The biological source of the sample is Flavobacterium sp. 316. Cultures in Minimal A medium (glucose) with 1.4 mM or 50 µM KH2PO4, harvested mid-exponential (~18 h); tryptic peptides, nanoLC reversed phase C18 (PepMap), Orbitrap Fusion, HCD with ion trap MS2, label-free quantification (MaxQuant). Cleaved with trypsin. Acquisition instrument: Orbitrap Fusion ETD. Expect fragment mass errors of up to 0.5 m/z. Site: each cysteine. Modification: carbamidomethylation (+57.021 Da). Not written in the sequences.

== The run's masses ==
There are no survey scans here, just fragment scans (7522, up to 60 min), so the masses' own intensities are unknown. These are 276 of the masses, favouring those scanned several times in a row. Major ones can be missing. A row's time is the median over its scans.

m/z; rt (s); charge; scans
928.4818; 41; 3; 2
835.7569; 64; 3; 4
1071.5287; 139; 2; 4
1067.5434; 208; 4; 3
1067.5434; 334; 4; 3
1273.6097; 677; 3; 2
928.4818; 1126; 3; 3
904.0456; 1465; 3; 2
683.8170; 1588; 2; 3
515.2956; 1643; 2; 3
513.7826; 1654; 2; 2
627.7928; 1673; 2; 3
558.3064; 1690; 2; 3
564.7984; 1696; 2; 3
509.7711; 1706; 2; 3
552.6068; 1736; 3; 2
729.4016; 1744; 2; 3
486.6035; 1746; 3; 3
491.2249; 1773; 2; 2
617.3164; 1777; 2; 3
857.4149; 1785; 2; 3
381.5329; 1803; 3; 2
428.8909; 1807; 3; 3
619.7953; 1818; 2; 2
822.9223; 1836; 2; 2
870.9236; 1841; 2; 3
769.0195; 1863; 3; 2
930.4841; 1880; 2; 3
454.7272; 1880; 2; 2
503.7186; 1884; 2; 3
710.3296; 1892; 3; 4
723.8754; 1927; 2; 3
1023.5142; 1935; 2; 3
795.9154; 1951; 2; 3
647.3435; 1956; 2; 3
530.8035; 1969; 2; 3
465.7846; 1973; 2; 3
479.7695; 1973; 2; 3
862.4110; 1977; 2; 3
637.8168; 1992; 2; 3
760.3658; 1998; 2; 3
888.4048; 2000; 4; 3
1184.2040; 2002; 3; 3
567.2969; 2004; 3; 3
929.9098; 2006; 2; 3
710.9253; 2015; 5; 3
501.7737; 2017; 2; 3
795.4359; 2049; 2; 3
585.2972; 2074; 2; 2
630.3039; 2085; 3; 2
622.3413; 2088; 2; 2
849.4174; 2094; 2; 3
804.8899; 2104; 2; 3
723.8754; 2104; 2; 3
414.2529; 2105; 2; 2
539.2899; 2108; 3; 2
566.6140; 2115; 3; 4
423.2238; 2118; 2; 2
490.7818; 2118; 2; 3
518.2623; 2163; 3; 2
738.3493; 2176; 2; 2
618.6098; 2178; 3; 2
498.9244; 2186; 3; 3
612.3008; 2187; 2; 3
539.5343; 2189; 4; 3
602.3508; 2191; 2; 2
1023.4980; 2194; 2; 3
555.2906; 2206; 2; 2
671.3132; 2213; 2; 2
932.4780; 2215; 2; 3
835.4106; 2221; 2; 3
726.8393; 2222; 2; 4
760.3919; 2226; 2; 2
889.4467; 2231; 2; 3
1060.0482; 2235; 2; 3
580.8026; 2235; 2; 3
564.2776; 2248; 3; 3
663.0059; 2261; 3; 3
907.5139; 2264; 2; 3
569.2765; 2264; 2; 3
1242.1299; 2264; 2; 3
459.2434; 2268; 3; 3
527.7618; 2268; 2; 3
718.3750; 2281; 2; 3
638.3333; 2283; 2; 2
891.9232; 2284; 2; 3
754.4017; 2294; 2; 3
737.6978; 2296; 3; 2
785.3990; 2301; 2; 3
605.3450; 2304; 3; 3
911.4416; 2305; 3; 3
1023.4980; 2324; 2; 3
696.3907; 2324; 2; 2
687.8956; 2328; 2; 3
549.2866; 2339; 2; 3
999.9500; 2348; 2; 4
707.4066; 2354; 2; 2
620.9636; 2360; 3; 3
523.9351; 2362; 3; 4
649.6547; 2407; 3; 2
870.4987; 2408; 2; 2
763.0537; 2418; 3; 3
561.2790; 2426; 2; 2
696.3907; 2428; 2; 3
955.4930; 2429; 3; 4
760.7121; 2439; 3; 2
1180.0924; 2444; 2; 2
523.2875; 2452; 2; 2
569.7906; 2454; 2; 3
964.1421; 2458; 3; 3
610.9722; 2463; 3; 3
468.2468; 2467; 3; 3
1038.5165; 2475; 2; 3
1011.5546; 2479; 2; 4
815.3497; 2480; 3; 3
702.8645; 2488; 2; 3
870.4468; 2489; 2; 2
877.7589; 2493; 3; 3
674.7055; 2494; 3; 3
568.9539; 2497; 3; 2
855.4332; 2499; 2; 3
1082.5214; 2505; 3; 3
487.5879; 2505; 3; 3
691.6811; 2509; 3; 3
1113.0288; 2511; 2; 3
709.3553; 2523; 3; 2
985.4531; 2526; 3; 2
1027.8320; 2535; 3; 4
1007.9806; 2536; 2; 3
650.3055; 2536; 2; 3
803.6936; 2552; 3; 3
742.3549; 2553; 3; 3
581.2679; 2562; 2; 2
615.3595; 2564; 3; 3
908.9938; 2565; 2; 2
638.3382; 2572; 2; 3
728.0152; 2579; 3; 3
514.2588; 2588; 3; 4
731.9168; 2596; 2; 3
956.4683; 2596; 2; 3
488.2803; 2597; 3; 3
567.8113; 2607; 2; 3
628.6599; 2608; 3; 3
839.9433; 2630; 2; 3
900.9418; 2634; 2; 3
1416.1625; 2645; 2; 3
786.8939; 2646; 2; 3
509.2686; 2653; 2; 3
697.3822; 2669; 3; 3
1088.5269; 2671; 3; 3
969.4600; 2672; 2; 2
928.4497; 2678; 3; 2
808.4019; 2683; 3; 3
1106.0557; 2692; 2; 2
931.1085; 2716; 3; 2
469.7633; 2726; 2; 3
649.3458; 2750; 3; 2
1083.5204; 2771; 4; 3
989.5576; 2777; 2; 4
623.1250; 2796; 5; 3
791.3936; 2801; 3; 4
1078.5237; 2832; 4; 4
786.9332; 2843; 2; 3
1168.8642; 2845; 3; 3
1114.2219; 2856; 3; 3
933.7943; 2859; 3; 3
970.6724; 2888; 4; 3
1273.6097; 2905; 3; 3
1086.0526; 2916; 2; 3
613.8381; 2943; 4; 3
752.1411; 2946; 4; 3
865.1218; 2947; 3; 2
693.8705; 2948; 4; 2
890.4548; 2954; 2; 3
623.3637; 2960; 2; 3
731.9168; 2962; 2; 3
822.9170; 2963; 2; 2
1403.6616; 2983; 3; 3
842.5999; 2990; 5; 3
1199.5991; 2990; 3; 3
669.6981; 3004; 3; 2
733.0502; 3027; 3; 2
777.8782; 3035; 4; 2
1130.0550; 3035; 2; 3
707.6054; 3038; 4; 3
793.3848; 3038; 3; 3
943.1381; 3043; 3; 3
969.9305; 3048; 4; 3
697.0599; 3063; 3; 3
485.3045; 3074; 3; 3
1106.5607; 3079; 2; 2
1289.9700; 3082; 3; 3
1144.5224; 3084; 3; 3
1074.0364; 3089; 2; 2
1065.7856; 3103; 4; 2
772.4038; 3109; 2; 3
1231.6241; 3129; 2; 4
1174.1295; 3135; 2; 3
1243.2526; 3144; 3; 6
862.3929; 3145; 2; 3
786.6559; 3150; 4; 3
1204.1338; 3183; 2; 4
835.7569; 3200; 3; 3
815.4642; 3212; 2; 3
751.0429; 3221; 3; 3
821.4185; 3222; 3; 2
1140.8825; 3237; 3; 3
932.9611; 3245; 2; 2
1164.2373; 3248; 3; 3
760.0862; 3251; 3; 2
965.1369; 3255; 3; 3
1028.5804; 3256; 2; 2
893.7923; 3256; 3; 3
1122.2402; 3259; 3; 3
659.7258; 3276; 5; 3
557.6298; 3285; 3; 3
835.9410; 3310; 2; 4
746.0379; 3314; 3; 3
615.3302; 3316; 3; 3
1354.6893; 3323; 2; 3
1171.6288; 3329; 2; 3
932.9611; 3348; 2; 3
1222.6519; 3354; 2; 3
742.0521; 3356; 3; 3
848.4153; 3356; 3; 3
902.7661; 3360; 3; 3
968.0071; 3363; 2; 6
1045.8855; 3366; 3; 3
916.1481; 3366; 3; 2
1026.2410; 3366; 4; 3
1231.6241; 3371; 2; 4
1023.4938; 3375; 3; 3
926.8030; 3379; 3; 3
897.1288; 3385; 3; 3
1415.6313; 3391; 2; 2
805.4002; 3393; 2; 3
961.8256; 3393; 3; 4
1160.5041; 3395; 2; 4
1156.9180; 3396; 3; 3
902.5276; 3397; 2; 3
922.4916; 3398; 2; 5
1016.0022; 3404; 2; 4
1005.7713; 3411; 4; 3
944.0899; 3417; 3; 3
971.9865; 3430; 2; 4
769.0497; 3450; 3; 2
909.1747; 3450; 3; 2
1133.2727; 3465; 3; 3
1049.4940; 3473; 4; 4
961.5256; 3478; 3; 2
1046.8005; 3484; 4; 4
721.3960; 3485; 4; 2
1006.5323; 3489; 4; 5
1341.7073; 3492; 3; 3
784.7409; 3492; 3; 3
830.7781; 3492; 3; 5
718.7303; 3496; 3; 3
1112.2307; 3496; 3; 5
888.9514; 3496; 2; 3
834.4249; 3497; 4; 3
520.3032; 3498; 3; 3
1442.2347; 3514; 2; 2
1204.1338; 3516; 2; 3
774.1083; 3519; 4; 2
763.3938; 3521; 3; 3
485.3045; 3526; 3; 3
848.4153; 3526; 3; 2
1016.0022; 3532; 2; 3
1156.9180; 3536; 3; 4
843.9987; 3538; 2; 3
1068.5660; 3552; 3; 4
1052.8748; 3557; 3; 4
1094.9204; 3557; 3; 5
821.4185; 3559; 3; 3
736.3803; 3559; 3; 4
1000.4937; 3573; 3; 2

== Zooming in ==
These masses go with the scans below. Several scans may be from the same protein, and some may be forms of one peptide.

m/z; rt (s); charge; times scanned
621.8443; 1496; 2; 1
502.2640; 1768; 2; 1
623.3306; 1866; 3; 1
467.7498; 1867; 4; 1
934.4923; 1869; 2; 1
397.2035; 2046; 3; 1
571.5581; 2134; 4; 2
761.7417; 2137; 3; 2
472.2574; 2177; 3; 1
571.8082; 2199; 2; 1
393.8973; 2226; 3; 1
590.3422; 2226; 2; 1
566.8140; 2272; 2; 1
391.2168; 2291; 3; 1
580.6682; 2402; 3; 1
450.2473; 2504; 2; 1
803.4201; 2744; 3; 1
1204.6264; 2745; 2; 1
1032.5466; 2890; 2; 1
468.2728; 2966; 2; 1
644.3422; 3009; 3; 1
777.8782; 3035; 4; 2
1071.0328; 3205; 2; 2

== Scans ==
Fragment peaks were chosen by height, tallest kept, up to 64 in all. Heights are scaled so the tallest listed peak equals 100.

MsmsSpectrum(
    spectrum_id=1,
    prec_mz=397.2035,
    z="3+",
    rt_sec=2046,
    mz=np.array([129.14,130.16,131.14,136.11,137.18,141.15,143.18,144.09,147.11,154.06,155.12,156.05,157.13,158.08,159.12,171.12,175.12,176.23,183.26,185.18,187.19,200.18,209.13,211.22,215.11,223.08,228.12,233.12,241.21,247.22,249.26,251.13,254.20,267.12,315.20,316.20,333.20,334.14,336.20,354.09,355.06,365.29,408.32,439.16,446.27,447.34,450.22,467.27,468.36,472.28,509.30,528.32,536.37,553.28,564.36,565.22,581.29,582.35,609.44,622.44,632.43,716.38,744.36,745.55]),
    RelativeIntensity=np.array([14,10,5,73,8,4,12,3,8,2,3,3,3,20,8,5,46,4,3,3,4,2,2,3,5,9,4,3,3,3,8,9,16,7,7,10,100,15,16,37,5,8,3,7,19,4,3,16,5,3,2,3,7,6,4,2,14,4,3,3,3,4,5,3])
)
Ion assignments:
175.12 y1 +R
333.20 y3 +GT
446.27 y4 +L
609.44 y5 +Y
354.09 b3 +SEH
467.27 b4 +L
581.29 b5 +N
744.36 b6 +Y
158.08 y1-NH3
315.20 y3-H2O
316.20 y3-NH3
336.20 b3-H2O
136.11 imm Y
355.06 b3+i
447.34 y4+i
468.36 b4+i
582.35 b5+i
745.55 b6+i
Candidate: SEHLNYLGTR
Reliability: confident
Source protein: Uncharacterized protein (SAMN02927916_4207, A0ABY0M2K4, Flavobacterium anhuiense)

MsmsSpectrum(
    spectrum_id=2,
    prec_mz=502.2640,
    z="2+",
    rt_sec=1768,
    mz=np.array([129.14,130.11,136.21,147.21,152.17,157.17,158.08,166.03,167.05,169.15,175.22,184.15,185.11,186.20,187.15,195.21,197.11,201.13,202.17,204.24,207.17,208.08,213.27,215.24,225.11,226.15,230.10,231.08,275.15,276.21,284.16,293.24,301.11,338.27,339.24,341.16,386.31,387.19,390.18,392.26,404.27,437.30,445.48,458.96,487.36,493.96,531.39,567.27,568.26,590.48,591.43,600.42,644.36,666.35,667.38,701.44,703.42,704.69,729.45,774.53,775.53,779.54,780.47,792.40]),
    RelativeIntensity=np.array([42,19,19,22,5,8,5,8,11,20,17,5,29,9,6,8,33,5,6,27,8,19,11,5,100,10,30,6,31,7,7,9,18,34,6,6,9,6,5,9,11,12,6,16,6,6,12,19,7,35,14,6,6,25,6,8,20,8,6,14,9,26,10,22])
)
Ion assignments:
147.21 y1 +K
275.15 y2 +Q
404.27 y3 +E
703.42 y5 +WI
774.53 y6 +A
230.10 b2 +TQ
301.11 b3 +A
487.36 b4 +W
600.42 b5 +I
729.45 b6 +E
129.14 y1-H2O
284.16 b3-NH3
202.17 a2
701.44 a6
Candidate: TQAWIEQK
Reliability: confident
Source protein: oxoglutarate dehydrogenase (succinyl-transferring) (sucA, A0A2N9P9Z4, Flavobacterium columnare)

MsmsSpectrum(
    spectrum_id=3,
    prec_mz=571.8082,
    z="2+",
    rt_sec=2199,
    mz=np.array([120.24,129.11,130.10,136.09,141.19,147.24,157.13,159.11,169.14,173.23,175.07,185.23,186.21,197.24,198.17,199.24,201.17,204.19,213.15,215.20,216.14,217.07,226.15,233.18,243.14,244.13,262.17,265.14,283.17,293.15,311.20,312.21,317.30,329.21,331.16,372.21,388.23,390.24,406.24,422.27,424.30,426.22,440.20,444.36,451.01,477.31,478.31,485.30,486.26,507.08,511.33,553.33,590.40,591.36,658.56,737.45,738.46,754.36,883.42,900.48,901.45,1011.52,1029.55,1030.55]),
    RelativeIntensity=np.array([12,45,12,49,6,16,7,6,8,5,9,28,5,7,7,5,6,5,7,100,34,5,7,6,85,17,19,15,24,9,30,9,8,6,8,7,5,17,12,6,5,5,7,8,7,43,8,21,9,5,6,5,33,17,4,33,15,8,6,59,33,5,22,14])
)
Ion assignments:
147.24 y1 +K
262.17 y2 +D
390.24 y3 +K
477.31 y4 +S
590.40 y5 +L
737.45 y6 +F
900.48 y7 +Y
451.01 y7²⁺
1029.55 y8 +E
243.14 b2 +IE
406.24 b3 +Y
553.33 b4 +F
129.11 y1-H2O
372.21 y3-H2O
883.42 y7-NH3
1011.52 y8-H2O
226.15 b2-NH3
388.23 b3-H2O
215.20 a2
120.24 imm F
136.09 imm Y
478.31 y4+i
591.36 y5+i
738.46 y6+i
901.45 y7+i
1030.55 y8+i
Candidate: IEYFLSKDK
Reliability: confident
Source protein: Por secretion system C-terminal sorting domain-containing protein (NU08_4542, A0A444VSI7, Flavobacterium anhuiense)

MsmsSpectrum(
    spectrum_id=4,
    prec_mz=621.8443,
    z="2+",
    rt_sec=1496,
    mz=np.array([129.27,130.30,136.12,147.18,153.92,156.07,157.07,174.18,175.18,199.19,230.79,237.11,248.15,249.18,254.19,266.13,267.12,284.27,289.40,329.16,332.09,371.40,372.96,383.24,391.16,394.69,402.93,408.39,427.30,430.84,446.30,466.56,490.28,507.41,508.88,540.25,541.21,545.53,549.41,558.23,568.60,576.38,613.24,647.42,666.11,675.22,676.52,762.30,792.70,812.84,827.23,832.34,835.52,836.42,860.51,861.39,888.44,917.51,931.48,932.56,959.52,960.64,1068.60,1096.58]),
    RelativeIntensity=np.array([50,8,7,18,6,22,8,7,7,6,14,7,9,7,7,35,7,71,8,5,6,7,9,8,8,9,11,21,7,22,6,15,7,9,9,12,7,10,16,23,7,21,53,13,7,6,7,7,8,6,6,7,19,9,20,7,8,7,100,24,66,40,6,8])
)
Ion assignments:
147.18 y1 +K
284.27 y2 +H
383.24 y3 +V
835.52 y9
408.39 b3 +RNH
576.38 b5 +PA
860.51 b9
430.84 b9²⁺
959.52 b10 +V
1096.58 b11 +H
266.13 y2-H2O
254.19 b2-NH3
391.16 b3-NH3
558.23 b5-H2O
647.42 a6
129.27 a1 or y1-H2O
613.24 precursor-H2O²⁺
836.42 y9+i
861.39 b9+i
960.64 b10+i
Candidate: RNHPAVGAGVHK
Reliability: confident
Source protein: Alpha-amylase (malS, A0AAC9GHJ2, Flavobacterium anhuiense)

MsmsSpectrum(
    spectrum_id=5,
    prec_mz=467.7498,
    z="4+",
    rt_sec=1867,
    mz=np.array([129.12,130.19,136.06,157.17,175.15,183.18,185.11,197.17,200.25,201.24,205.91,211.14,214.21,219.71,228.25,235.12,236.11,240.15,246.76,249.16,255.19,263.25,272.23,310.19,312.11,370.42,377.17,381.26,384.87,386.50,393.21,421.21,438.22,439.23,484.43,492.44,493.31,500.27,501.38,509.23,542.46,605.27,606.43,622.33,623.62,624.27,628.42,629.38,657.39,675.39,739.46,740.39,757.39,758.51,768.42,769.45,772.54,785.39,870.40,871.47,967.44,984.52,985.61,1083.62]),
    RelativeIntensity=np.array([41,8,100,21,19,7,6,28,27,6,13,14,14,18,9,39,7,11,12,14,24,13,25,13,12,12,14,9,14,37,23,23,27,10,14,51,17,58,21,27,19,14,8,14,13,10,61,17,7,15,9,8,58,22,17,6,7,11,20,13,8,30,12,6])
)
Ion assignments:
175.15 y1 +R
272.23 y2 +P
500.27 y4 +NN
628.42 y5 +K
757.39 y6 +E
984.52 y8 +NI
492.44 y8²⁺
1083.62 y9 +V
542.46 y9²⁺
438.22 b4
219.71 b4²⁺
509.23 b5 +A
622.33 b6 +I
785.39 b7 +Y
393.21 b7²⁺
967.44 y8-NH3
421.21 b4-NH3
605.27 b6-NH3
768.42 b7-NH3
255.19 y2-NH3 or b5²⁺
870.40 y7 or y15²⁺
136.06 imm Y
439.23 b4+i
501.38 y4+i
629.38 y5+i
758.51 y6+i
769.45 b7-NH3+i
985.61 y8+i
Candidate: KGDHAIYVNIEKNNPR
Reliability: confident
Source protein: Por secretion system C-terminal sorting domain-containing protein (NU08_4542, A0A444VSI7, Flavobacterium anhuiense)

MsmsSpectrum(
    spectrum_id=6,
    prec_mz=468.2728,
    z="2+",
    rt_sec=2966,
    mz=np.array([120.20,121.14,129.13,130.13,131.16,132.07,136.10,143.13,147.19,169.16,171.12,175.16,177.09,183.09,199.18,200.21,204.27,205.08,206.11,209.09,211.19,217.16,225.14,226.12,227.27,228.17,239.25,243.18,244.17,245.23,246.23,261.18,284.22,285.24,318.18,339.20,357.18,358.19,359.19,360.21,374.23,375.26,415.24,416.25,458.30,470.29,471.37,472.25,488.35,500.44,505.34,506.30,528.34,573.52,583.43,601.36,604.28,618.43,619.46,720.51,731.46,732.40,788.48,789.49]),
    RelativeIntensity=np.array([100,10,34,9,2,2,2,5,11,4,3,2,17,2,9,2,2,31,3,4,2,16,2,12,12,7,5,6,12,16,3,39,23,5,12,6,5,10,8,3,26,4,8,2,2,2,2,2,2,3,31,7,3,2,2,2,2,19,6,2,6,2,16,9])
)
Ion assignments:
147.19 y1 +K
261.18 y2 +N
374.23 y3 +L
505.34 y4 +M
618.43 y5 +L
731.46 y6 +L
788.48 y7 +G
205.08 b2 +FG
318.18 b3 +L
789.49 b7
129.13 y1-H2O
243.18 y2-H2O
244.17 y2-NH3
488.35 y4-NH3
177.09 a2
375.26 y3+i
506.30 y4+i
619.46 y5+i
732.40 y6+i
Candidate: FGLLMLNK
Reliability: confident
Source protein: CubicO group peptidase, beta-lactamase class C family (SAMN02927916_3006, A0ABY0LVK0, Flavobacterium anhuiense)

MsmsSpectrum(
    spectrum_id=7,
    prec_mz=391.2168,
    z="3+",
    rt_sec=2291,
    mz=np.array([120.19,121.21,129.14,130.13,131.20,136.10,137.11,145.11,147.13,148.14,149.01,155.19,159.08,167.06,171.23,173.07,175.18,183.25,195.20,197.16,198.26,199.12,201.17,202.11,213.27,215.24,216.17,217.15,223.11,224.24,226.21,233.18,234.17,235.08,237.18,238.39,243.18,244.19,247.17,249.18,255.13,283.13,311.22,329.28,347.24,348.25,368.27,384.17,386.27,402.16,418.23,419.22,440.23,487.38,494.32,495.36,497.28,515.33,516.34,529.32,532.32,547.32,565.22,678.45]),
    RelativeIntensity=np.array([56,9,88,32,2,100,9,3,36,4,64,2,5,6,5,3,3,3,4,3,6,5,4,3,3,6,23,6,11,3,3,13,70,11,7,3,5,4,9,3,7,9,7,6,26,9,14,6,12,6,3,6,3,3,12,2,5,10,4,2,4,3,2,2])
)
Ion assignments:
147.13 y1 +K
234.17 y2 +S
347.24 y3 +L
494.32 y4 +F
145.11 b2 +GS
386.27 b4 +KI
515.33 b5 +E
678.45 b6 +Y
129.14 y1-H2O
216.17 y2-H2O
255.13 b3-H2O
368.27 b4-H2O
120.19 imm F
136.10 imm Y
495.36 y4+i
516.34 b5+i
Candidate: GSKIEYFLSK
Reliability: confident
Source protein: Por secretion system C-terminal sorting domain-containing protein (NU08_4542, A0A444VSI7, Flavobacterium anhuiense)

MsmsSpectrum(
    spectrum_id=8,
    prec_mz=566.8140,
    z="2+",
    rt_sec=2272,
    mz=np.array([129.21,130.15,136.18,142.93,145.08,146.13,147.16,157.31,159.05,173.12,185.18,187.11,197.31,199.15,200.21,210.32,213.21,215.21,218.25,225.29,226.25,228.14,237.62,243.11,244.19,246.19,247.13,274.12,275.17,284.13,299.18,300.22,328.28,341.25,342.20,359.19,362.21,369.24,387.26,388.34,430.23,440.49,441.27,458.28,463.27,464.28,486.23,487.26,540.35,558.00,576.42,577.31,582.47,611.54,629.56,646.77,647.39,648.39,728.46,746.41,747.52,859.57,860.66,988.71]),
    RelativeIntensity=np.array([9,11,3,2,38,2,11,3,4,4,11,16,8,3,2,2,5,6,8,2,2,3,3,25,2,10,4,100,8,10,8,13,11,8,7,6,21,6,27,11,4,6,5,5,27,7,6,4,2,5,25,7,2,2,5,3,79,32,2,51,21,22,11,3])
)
Ion assignments: none made
Candidate: no reliable match

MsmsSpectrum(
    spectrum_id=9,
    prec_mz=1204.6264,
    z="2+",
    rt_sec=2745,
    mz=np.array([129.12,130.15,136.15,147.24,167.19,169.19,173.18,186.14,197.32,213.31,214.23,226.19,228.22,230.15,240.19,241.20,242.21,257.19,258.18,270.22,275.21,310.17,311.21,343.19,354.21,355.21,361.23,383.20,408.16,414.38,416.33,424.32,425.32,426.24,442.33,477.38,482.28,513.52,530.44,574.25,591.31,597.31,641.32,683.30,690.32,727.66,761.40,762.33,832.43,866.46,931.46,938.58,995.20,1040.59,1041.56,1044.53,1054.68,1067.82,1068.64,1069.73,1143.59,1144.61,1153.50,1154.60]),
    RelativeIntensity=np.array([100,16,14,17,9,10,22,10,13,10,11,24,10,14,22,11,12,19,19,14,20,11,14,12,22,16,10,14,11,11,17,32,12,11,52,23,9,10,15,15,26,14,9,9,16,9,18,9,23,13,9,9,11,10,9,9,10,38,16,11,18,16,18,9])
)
Ion assignments:
147.24 y1 +K
275.21 y2 +Q
477.38 y4 +SD
591.31 y5 +N
690.32 y6 +V
761.40 y7 +A
832.43 y8 +A
931.46 y9 +V
1044.53 y10 +L
1040.59 y19²⁺
442.33 b4
866.46 b8
1067.82 b20²⁺
129.12 y1-H2O
257.19 y2-H2O
258.18 y2-NH3
574.25 y5-NH3
311.21 b3-H2O
424.32 b4-H2O
173.18 a2
414.38 a4
136.15 imm Y
762.33 y7+i
Candidate: SIKLPQQAGDYYLVAAVNSDQK
Reliability: confident
Source protein: Por secretion system C-terminal sorting domain-containing protein (NU08_4542, A0A444VSI7, Flavobacterium anhuiense)

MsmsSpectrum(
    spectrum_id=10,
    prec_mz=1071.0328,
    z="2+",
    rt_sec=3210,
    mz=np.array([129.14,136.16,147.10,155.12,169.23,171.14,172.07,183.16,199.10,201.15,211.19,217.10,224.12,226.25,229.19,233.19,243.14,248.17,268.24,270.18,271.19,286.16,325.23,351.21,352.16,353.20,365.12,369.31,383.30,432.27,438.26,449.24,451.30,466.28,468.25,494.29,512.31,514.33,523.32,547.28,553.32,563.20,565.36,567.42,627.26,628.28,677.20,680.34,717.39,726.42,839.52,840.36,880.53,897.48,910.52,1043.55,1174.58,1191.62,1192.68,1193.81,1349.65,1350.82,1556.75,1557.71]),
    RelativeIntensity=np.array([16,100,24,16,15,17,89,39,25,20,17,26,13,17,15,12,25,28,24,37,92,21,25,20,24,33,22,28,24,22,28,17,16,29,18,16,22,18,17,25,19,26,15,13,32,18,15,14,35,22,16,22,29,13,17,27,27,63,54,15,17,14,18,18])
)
Ion assignments: none made
Candidate: not identified

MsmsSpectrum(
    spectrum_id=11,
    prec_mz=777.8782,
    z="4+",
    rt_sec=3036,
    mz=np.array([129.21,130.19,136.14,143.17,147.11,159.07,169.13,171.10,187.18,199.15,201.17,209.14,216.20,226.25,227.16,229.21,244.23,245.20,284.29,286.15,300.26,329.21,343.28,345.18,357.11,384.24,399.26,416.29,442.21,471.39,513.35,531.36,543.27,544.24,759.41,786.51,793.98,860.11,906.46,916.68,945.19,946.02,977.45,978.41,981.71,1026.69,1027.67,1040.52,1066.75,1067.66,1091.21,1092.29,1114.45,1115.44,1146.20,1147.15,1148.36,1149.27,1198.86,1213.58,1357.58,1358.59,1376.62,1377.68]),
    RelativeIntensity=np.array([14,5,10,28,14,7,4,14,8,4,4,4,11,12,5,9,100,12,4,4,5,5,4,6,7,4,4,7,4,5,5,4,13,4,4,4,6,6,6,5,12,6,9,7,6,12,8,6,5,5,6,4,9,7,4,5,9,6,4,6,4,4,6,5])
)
Ion assignments:
147.11 y1 +K
244.23 y2 +P
786.51 y7
1357.58 y12
860.11 y15²⁺ +VYV
981.71 y17²⁺ +DQ
1066.75 y19²⁺ +GL
1148.36 y20²⁺ +Y
171.10 b2 +GL
284.29 b3 +I
399.26 b4 +D
977.45 b9
945.19 b17²⁺
129.21 y1-H2O
226.25 y2-H2O
143.17 a2
136.14 imm Y
978.41 b9+i
1358.59 y12+i
Candidate: GLIDASQEYGLDQVYVHAFTDGRDVDPK
Reliability: confident
Source protein: 2,3-bisphosphoglycerate-independent phosphoglycerate mutase (gpmI, A0ABY0M3L5, Flavobacterium anhuiense)

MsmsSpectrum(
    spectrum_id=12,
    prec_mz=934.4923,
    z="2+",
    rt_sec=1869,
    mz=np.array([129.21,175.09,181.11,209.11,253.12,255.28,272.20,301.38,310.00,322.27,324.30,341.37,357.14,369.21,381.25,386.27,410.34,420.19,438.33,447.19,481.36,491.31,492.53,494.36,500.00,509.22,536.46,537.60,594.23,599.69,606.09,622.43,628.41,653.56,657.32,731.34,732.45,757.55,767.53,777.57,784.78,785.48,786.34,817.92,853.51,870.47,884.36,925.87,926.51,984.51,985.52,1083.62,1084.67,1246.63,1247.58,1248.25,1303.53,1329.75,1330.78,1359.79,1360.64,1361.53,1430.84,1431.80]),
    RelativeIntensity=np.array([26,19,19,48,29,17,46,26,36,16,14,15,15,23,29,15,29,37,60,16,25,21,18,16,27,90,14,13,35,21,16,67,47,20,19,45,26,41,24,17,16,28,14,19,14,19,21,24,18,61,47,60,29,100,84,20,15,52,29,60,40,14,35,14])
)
Same neutral mass as scan 5, in a different charge state and at about the same time. The peaks in common include scan 5's b6, b7, y1, y2, y5, y6, y8 and y9.
Ion assignments:
175.09 y1 +R
272.20 y2 +P
386.27 y3 +N
628.41 y5 +KN
757.55 y6 +E
870.47 y7 +I
984.51 y8 +N
1083.62 y9 +V
1246.63 y10 +Y
1359.79 y11 +I
1430.84 y12 +A
784.78 y13²⁺ +H
301.38 b3 +KGD
438.33 b4 +H
509.22 b5 +A
622.43 b6 +I
785.48 b7 +Y
884.36 b8 +V
255.28 y2-NH3
369.21 y3-NH3
853.51 y7-NH3
420.19 b4-H2O
491.31 b5-H2O
767.53 b7-H2O
410.34 a4
481.36 a5
500.00 b9²⁺ or y4
925.87 precursor-H2O²⁺
786.34 b7+i
985.52 y8+i
1084.67 y9+i
1247.58 y10+i
1360.64 y11+i
1431.80 y12+i
Candidate: KGDHAIYVNIEKNNPR
Reliability: confident
Source protein: Por secretion system C-terminal sorting domain-containing protein (NU08_4542, A0A444VSI7, Flavobacterium anhuiense)

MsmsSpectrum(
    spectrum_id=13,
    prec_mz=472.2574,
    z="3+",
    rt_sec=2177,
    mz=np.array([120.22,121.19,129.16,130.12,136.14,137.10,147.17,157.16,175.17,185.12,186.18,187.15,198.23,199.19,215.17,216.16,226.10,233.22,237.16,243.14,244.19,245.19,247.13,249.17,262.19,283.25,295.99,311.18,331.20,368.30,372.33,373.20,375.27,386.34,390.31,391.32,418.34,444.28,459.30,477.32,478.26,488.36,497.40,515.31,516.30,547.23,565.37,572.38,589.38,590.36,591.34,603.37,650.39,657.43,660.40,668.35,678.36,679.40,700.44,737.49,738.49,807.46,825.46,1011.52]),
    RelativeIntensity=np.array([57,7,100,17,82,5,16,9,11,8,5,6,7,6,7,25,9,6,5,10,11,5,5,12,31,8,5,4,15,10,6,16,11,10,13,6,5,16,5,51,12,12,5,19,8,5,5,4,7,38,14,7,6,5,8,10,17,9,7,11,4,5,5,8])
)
Compared with scan 7, the neutral mass is about 243.12 Da heavier. The peaks in common include scan 7's b4, b6 and y1. Shifted by that mass: scan 7's y2 to 477.32 (y4 here), y3 to 590.36 (y5 here), y4 to 737.49 (y6 here).
Ion assignments:
147.17 y1 +K
262.19 y2 +D
390.31 y3 +K
477.32 y4 +S
590.36 y5 +L
737.49 y6 +F
386.34 b4
678.36 b6 +EY
825.46 b7 +F
129.16 y1-H2O
244.19 y2-H2O
372.33 y3-H2O
373.20 y3-NH3
459.30 y4-H2O
1011.52 y8-H2O
368.30 b4-H2O
497.40 b5-H2O
660.40 b6-H2O
807.46 b7-H2O
515.31 b5 or y8²⁺
120.22 imm F
136.14 imm Y
478.26 y4+i
591.34 y5+i
738.49 y6+i
Candidate: GSKIEYFLSKDK
Reliability: confident
Source protein: Por secretion system C-terminal sorting domain-containing protein (NU08_4542, A0A444VSI7, Flavobacterium anhuiense)

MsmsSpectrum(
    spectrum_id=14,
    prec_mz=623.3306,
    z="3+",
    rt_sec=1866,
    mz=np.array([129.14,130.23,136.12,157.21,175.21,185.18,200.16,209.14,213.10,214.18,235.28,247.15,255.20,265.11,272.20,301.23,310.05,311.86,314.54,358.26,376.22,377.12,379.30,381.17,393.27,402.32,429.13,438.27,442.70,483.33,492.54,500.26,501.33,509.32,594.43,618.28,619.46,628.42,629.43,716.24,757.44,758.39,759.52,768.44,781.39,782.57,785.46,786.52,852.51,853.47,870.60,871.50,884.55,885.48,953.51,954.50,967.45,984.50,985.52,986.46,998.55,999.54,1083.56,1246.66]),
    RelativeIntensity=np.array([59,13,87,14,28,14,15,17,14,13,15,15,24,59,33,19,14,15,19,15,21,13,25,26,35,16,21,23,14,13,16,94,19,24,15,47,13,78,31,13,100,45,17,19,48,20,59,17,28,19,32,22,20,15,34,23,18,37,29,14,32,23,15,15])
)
Same neutral mass as scan 12, at another charge and at about the same time. The peaks in common include that scan's b8, y1, y2, y5, y6, y8, y9 and y10.
Ion assignments:
175.21 y1 +R
272.20 y2 +P
500.26 y4 +NN
628.42 y5 +K
757.44 y6 +E
379.30 y6²⁺
984.50 y8 +NI
1083.56 y9 +V
1246.66 y10 +Y
716.24 y12²⁺ +AI
301.23 b3 +KGD
438.27 b4 +H
509.32 b5 +A
311.86 b6²⁺ +I
785.46 b7 +Y
393.27 b7²⁺
884.55 b8 +V
442.70 b8²⁺
998.55 b9 +N
157.21 y1-H2O
483.33 y4-NH3
852.51 y7-H2O
768.44 b7-NH3
594.43 a6
255.20 y2-NH3 or b5²⁺
870.60 y7 or y15²⁺
136.12 imm Y
501.33 y4+i
629.43 y5+i
758.39 y6+i
786.52 b7+i
985.52 y8+i
999.54 b9+i
Candidate: KGDHAIYVNIEKNNPR
Reliability: confident
Source protein: Por secretion system C-terminal sorting domain-containing protein (NU08_4542, A0A444VSI7, Flavobacterium anhuiense)

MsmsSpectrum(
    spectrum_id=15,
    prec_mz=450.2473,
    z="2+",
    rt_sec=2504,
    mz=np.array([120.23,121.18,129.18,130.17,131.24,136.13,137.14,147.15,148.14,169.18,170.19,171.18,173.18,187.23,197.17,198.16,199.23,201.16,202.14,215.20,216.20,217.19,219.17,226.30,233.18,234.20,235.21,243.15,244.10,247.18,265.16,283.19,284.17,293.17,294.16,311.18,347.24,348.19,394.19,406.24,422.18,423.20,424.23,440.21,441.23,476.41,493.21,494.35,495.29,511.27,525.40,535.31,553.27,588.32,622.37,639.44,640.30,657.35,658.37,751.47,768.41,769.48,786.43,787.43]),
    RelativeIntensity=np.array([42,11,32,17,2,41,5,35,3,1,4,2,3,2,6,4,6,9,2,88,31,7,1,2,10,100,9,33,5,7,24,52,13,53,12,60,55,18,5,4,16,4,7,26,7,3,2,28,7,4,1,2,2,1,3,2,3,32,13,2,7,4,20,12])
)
Relative to scan 3, the neutral mass is about 243.12 Da lighter. Recurring here: scan 3's b2, b3, b4 and y1. Shifted by that mass: that scan's y4 to 234.20 (y2 here), y5 to 347.24 (y3 here), y6 to 494.35 (y4 here), y7 to 657.35 (y5 here), y8 to 786.43 (y6 here).
Ion assignments:
147.15 y1 +K
234.20 y2 +S
347.24 y3 +L
494.35 y4 +F
657.35 y5 +Y
786.43 y6 +E
243.15 b2 +IE
406.24 b3 +Y
553.27 b4 +F
129.18 y1-H2O
476.41 y4-H2O
639.44 y5-H2O
640.30 y5-NH3
768.41 y6-H2O
535.31 b4-H2O
215.20 a2
120.23 imm F
136.13 imm Y
495.29 y4+i
658.37 y5+i
787.43 y6+i
Candidate: IEYFLSK
Reliability: confident
Source protein: Por secretion system C-terminal sorting domain-containing protein (NU08_4542, A0A444VSI7, Flavobacterium anhuiense)

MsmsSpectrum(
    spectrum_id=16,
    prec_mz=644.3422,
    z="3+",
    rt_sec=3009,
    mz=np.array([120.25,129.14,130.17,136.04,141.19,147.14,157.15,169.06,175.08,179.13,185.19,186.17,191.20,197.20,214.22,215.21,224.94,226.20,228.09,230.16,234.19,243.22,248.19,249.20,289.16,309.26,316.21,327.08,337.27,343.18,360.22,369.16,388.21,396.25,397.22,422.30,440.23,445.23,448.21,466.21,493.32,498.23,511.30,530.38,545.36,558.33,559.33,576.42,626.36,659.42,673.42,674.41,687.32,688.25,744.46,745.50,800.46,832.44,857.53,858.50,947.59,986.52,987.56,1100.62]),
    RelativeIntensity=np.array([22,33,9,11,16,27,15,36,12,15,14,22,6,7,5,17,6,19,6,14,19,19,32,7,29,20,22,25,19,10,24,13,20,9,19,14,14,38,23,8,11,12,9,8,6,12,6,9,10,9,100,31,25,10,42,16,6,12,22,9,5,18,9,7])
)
Ion assignments:
147.14 y1 +K
234.19 y2 +S
448.21 y4 +TI
224.94 y4²⁺
576.42 y5 +Q
673.42 y6 +P
337.27 y6²⁺
744.46 y7 +A
857.53 y8 +I
986.52 y9 +E
175.08 b2 +SS
289.16 b3 +N
388.21 b4 +V
832.44 b8
129.14 y1-H2O
558.33 y5-H2O
157.15 b2-H2O
360.22 a4
674.41 y6+i
745.50 y7+i
858.50 y8+i
987.56 y9+i
Candidate: SSNVPAFELEIAPQTISK
Reliability: confident
Source protein: Por secretion system C-terminal sorting domain-containing protein (NU08_4542, A0A444VSI7, Flavobacterium anhuiense)

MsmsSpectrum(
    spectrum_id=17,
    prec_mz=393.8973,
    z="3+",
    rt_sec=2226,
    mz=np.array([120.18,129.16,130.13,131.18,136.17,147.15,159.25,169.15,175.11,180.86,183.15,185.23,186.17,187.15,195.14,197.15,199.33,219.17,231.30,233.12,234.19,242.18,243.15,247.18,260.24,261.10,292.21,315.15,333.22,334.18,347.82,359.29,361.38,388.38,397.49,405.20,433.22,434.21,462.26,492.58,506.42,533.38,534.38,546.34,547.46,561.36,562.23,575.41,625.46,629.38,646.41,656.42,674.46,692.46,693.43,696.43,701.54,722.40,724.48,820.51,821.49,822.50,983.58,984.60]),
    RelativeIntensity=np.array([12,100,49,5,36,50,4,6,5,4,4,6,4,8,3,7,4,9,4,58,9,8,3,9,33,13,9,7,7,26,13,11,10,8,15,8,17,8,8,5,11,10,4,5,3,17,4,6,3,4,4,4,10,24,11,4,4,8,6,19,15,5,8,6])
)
Ion assignments:
147.15 y1 +K
260.24 y2 +L
359.29 y3 +V
506.42 y4 +F
692.46 y6 +GE
820.51 y7 +K
983.58 y8 +Y
197.15 b2 +VP
129.16 y1-H2O
242.18 y2-H2O
656.42 b6-H2O
169.15 a2
674.46 b6 or y6-H2O
120.18 imm F
136.17 imm Y
693.43 y6+i
984.60 y8+i
Candidate: VPYKGEFVLK
Reliability: confident
Source protein: Por secretion system C-terminal sorting domain-containing protein (NU08_4542, A0A444VSI7, Flavobacterium anhuiense)

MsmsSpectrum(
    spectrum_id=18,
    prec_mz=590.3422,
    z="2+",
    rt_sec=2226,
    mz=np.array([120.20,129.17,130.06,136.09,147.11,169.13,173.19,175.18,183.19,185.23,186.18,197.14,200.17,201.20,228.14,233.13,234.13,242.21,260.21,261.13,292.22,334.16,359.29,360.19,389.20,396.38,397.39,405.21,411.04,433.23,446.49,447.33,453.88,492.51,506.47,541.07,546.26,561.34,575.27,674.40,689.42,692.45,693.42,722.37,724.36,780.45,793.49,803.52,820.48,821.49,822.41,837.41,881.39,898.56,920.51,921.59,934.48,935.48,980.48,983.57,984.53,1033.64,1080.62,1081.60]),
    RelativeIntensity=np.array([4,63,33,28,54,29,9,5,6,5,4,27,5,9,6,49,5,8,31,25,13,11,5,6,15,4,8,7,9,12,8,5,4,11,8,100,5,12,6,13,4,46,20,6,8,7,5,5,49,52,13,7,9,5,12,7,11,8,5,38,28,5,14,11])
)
Same neutral mass as scan 17, in a different charge state and at about the same time. Recurring here: scan 17's b2, y1, y2, y3, y4, y6, y7 and y8.
Ion assignments:
147.11 y1 +K
260.21 y2 +L
359.29 y3 +V
506.47 y4 +F
692.45 y6 +GE
820.48 y7 +K
983.57 y8 +Y
492.51 y8²⁺
1080.62 y9 +P
541.07 y9²⁺
197.14 b2 +VP
360.19 b3 +Y
674.40 b6 +KGE
821.49 b7 +F
920.51 b8 +V
1033.64 b9 +L
129.17 y1-H2O
242.21 y2-H2O
169.13 a2
793.49 a7
120.20 imm F
136.09 imm Y
693.42 y6+i
822.41 b7+i
921.59 b8+i
984.53 y8+i
1081.60 y9+i
Candidate: VPYKGEFVLK
Reliability: confident
Source protein: Por secretion system C-terminal sorting domain-containing protein (NU08_4542, A0A444VSI7, Flavobacterium anhuiense)

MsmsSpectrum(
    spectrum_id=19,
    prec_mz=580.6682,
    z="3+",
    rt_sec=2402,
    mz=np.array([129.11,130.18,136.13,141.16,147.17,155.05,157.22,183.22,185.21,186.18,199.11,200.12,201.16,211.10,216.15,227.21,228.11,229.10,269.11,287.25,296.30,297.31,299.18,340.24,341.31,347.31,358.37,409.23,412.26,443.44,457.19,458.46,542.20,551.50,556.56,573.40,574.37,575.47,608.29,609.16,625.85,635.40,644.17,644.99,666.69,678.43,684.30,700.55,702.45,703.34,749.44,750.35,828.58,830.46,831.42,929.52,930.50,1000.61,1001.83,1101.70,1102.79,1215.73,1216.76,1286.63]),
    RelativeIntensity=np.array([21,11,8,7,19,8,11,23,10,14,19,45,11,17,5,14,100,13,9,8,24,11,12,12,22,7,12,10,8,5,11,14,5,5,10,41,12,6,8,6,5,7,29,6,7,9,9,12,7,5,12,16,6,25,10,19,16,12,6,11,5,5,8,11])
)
Ion assignments:
147.17 y1 +K
347.31 y3 +SL
573.40 y5 +PE
287.25 y5²⁺
702.45 y6 +E
830.46 y7 +K
929.52 y8 +V
1000.61 y9 +A
1101.70 y10 +T
551.50 y10²⁺
1215.73 y11 +N
608.29 y11²⁺
1286.63 y12 +A
644.17 y12²⁺
700.55 y13²⁺ +I
228.11 b2 +IN
341.31 b3 +I
129.11 y1-H2O
684.30 y6-H2O
211.10 b2-NH3
200.12 a2
574.37 y5+i
831.42 y7+i
1102.79 y10+i
Candidate: INIIANTAVKEPESLK
Reliability: confident
Source protein: Por secretion system C-terminal sorting domain-containing protein (NU08_4542, A0A444VSI7, Flavobacterium anhuiense)

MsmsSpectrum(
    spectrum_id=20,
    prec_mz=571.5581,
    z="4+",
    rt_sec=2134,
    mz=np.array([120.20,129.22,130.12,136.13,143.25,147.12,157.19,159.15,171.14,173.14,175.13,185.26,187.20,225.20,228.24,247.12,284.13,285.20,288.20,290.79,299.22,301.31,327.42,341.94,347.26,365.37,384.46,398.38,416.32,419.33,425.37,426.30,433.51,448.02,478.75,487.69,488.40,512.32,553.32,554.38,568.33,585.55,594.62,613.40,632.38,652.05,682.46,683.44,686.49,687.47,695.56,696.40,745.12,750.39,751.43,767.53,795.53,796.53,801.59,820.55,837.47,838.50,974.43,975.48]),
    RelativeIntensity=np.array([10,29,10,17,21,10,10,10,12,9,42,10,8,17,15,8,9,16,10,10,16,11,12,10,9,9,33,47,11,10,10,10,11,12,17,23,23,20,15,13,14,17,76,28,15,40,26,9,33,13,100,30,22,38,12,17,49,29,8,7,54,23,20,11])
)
Ion assignments:
175.13 y1 +R
288.20 y2 +L
425.37 y3 +H
613.40 y5 +TS
750.39 y6 +H
837.47 y7 +S
419.33 y7²⁺
974.43 y8 +H
594.62 y11²⁺ +GGV
652.05 y12²⁺ +D
695.56 y13²⁺ +S
745.12 y14²⁺ +V
801.59 y15²⁺ +L
228.24 b2 +KV
365.37 b3 +H
682.46 b6 +FLG
341.94 b6²⁺
795.53 b7 +L
398.38 b7²⁺
448.02 b8²⁺ +V
820.55 y7-NH3
347.26 b3-H2O
568.33 b11-H2O²⁺
512.32 y4 or b4
686.49 y19³⁺ or y13-H2O²⁺
767.53 b15²⁺ or a7
120.20 imm F
683.44 b6+i
751.43 y6+i
796.53 b7+i
838.50 y7+i
975.48 y8+i
Candidate: KVHFLGLVSDGGVHSHTSHLR
Reliability: confident
Source protein: 2,3-bisphosphoglycerate-independent phosphoglycerate mutase (gpmI, A0ABY0M3L5, Flavobacterium anhuiense)

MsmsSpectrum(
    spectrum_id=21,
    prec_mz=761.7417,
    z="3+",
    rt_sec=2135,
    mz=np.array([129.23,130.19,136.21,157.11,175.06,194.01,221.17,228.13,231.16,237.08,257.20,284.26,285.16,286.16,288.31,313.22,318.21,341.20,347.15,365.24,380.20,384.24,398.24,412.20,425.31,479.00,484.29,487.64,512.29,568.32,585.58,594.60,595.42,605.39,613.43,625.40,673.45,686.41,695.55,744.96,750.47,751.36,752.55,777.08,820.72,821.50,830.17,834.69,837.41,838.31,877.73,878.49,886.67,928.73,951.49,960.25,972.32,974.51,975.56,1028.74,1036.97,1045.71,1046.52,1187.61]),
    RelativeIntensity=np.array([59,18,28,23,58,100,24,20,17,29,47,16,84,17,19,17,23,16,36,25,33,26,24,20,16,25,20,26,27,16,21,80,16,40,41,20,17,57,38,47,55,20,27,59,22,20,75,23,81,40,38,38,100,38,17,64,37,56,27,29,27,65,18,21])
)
The same neutral mass as scan 20, in a different charge state and at about the same time. Shared peaks include scan 20's y3, y5, y6, y7, y8, y11²⁺, y13²⁺ and y14²⁺.
Ion assignments:
175.06 y1 +R
288.31 y2 +L
425.31 y3 +H
613.43 y5 +TS
750.47 y6 +H
837.41 y7 +S
974.51 y8 +H
1187.61 y11 +GGV
594.60 y11²⁺
695.55 y13²⁺ +SD
744.96 y14²⁺ +V
830.17 y16²⁺ +GL
960.25 y18²⁺ +FL
1028.74 y19²⁺ +H
228.13 b2 +KV
365.24 b3 +H
625.40 b5 +FL
313.22 b5²⁺
398.24 b7²⁺ +GL
157.11 y1-H2O
568.32 b11-H2O²⁺
484.29 a4
512.29 y4 or b4
686.41 y19³⁺ or y13-H2O²⁺
886.67 y17²⁺ or b17²⁺
751.36 y6+i
838.31 y7+i
975.56 y8+i
Candidate: KVHFLGLVSDGGVHSHTSHLR
Reliability: confident
Source protein: 2,3-bisphosphoglycerate-independent phosphoglycerate mutase (gpmI, A0ABY0M3L5, Flavobacterium anhuiense)

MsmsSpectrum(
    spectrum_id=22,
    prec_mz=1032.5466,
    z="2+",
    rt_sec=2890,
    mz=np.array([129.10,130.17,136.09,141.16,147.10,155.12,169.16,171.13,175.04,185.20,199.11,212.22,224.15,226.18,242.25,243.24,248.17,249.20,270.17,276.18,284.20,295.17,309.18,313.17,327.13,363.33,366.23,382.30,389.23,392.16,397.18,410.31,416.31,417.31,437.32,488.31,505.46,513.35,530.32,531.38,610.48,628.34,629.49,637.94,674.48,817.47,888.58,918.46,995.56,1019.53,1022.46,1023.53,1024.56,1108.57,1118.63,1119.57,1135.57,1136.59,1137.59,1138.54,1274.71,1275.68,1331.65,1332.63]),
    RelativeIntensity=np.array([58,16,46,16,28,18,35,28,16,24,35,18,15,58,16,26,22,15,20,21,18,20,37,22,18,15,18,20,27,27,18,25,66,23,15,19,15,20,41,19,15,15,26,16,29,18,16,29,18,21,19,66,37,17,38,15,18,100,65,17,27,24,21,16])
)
Ion assignments:
147.10 y1 +K
276.18 y2 +E
389.23 y3 +L
488.31 y4 +V
674.48 y6 +GE
888.58 y8 +TL
1118.63 y10 +TE
199.11 b2 +VV
129.10 y1-H2O
171.13 a2
918.46 a8
1019.53 a9
1023.53 precursor-H2O²⁺
136.09 imm Y
1119.57 y10+i
Candidate: VVYNKDNITETLGEVLEK
Reliability: fairly confident
Source protein: 2,3-bisphosphoglycerate-independent phosphoglycerate mutase (gpmI, A0ABY0M3L5, Flavobacterium anhuiense)

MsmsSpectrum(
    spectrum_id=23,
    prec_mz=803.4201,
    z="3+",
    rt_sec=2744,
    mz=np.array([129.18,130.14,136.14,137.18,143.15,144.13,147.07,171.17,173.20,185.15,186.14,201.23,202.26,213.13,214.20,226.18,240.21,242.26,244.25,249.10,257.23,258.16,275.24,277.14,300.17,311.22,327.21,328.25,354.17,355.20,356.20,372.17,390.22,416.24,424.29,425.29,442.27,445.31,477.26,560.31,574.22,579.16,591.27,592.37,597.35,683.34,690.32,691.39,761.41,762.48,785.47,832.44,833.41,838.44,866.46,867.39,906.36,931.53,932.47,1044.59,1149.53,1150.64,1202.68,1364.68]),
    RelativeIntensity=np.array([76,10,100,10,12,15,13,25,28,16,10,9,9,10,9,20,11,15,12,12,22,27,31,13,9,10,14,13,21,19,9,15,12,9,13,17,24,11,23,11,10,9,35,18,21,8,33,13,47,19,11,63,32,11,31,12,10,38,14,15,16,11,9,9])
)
The same neutral mass as scan 9, in a different charge state and at about the same time. Shared peaks include scan 9's y2, y4, y5, y6, y7, y8, y9 and y10.
Ion assignments:
147.07 y1 +K
275.24 y2 +Q
390.22 y3 +D
477.26 y4 +S
591.27 y5 +N
690.32 y6 +V
761.41 y7 +A
832.44 y8 +A
931.53 y9 +V
1044.59 y10 +L
201.23 b2 +SI
442.27 b4 +KL
866.46 b8
1364.68 b12
683.34 b12²⁺
129.18 y1-H2O
257.23 y2-H2O
258.16 y2-NH3
372.17 y3-H2O
574.22 y5-NH3
311.22 b3-H2O
424.29 b4-H2O
425.29 b4-NH3
173.20 a2
136.14 imm Y
592.37 y5+i
691.39 y6+i
762.48 y7+i
833.41 y8+i
867.39 b8+i
932.47 y9+i
Candidate: SIKLPQQAGDYYLVAAVNSDQK
Reliability: confident
Source protein: Por secretion system C-terminal sorting domain-containing protein (NU08_4542, A0A444VSI7, Flavobacterium anhuiense)

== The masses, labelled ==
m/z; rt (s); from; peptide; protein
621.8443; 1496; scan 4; RNHPAVGAGVHK; malS
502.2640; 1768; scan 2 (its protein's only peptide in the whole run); TQAWIEQK; sucA (rests on one peptide)
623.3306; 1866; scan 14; KGDHAIYVNIEKNNPR; Por secretion system C-terminal sorting domain-containing protein (A0A444VSI7)
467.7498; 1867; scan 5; KGDHAIYVNIEKNNPR; Por secretion system C-terminal sorting domain-containing protein (A0A444VSI7)
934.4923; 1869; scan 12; KGDHAIYVNIEKNNPR; Por secretion system C-terminal sorting domain-containing protein (A0A444VSI7)
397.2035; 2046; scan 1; SEHLNYLGTR; Uncharacterized protein (A0ABY0M2K4)
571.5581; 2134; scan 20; KVHFLGLVSDGGVHSHTSHLR; gpmI
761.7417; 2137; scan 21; KVHFLGLVSDGGVHSHTSHLR; gpmI
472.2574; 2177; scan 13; GSKIEYFLSKDK; Por secretion system C-terminal sorting domain-containing protein (A0A444VSI7)
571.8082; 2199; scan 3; IEYFLSKDK; Por secretion system C-terminal sorting domain-containing protein (A0A444VSI7)
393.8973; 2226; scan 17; VPYKGEFVLK; Por secretion system C-terminal sorting domain-containing protein (A0A444VSI7)
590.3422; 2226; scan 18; VPYKGEFVLK; Por secretion system C-terminal sorting domain-containing protein (A0A444VSI7)
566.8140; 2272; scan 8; no label; -
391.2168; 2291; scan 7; GSKIEYFLSK; Por secretion system C-terminal sorting domain-containing protein (A0A444VSI7)
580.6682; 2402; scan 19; INIIANTAVKEPESLK; Por secretion system C-terminal sorting domain-containing protein (A0A444VSI7)
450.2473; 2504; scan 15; IEYFLSK; Por secretion system C-terminal sorting domain-containing protein (A0A444VSI7)
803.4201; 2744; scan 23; SIKLPQQAGDYYLVAAVNSDQK; Por secretion system C-terminal sorting domain-containing protein (A0A444VSI7)
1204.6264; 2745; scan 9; SIKLPQQAGDYYLVAAVNSDQK; Por secretion system C-terminal sorting domain-containing protein (A0A444VSI7)
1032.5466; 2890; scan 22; VVYNKDNITETLGEVLEK; gpmI
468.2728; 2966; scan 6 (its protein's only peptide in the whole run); FGLLMLNK; CubicO group peptidase, beta-lactamase class C family (A0ABY0LVK0) (rests on one peptide)
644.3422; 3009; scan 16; SSNVPAFELEIAPQTISK; Por secretion system C-terminal sorting domain-containing protein (A0A444VSI7)
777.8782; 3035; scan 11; GLIDASQEYGLDQVYVHAFTDGRDVDPK; gpmI
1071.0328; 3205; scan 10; no label; -

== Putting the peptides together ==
- Scans 3, 5, 7, 9, 12, 13, 14, 15, 16, 17, 18, 19 and 23: 9 peptides of Por secretion system C-terminal sorting domain-containing protein (NU08_4542, A0A444VSI7, Flavobacterium anhuiense). These scans cover residues 76-91, 255-270, 483-500, 740-751, 779-800 and 934-943 of its 2759 residues.
- Scans 11, 20, 21 and 22: 3 peptides of 2,3-bisphosphoglycerate-independent phosphoglycerate mutase (gpmI, A0ABY0M3L5, Flavobacterium anhuiense). These scans cover residues 109-157 and 302-319 of its 505 residues.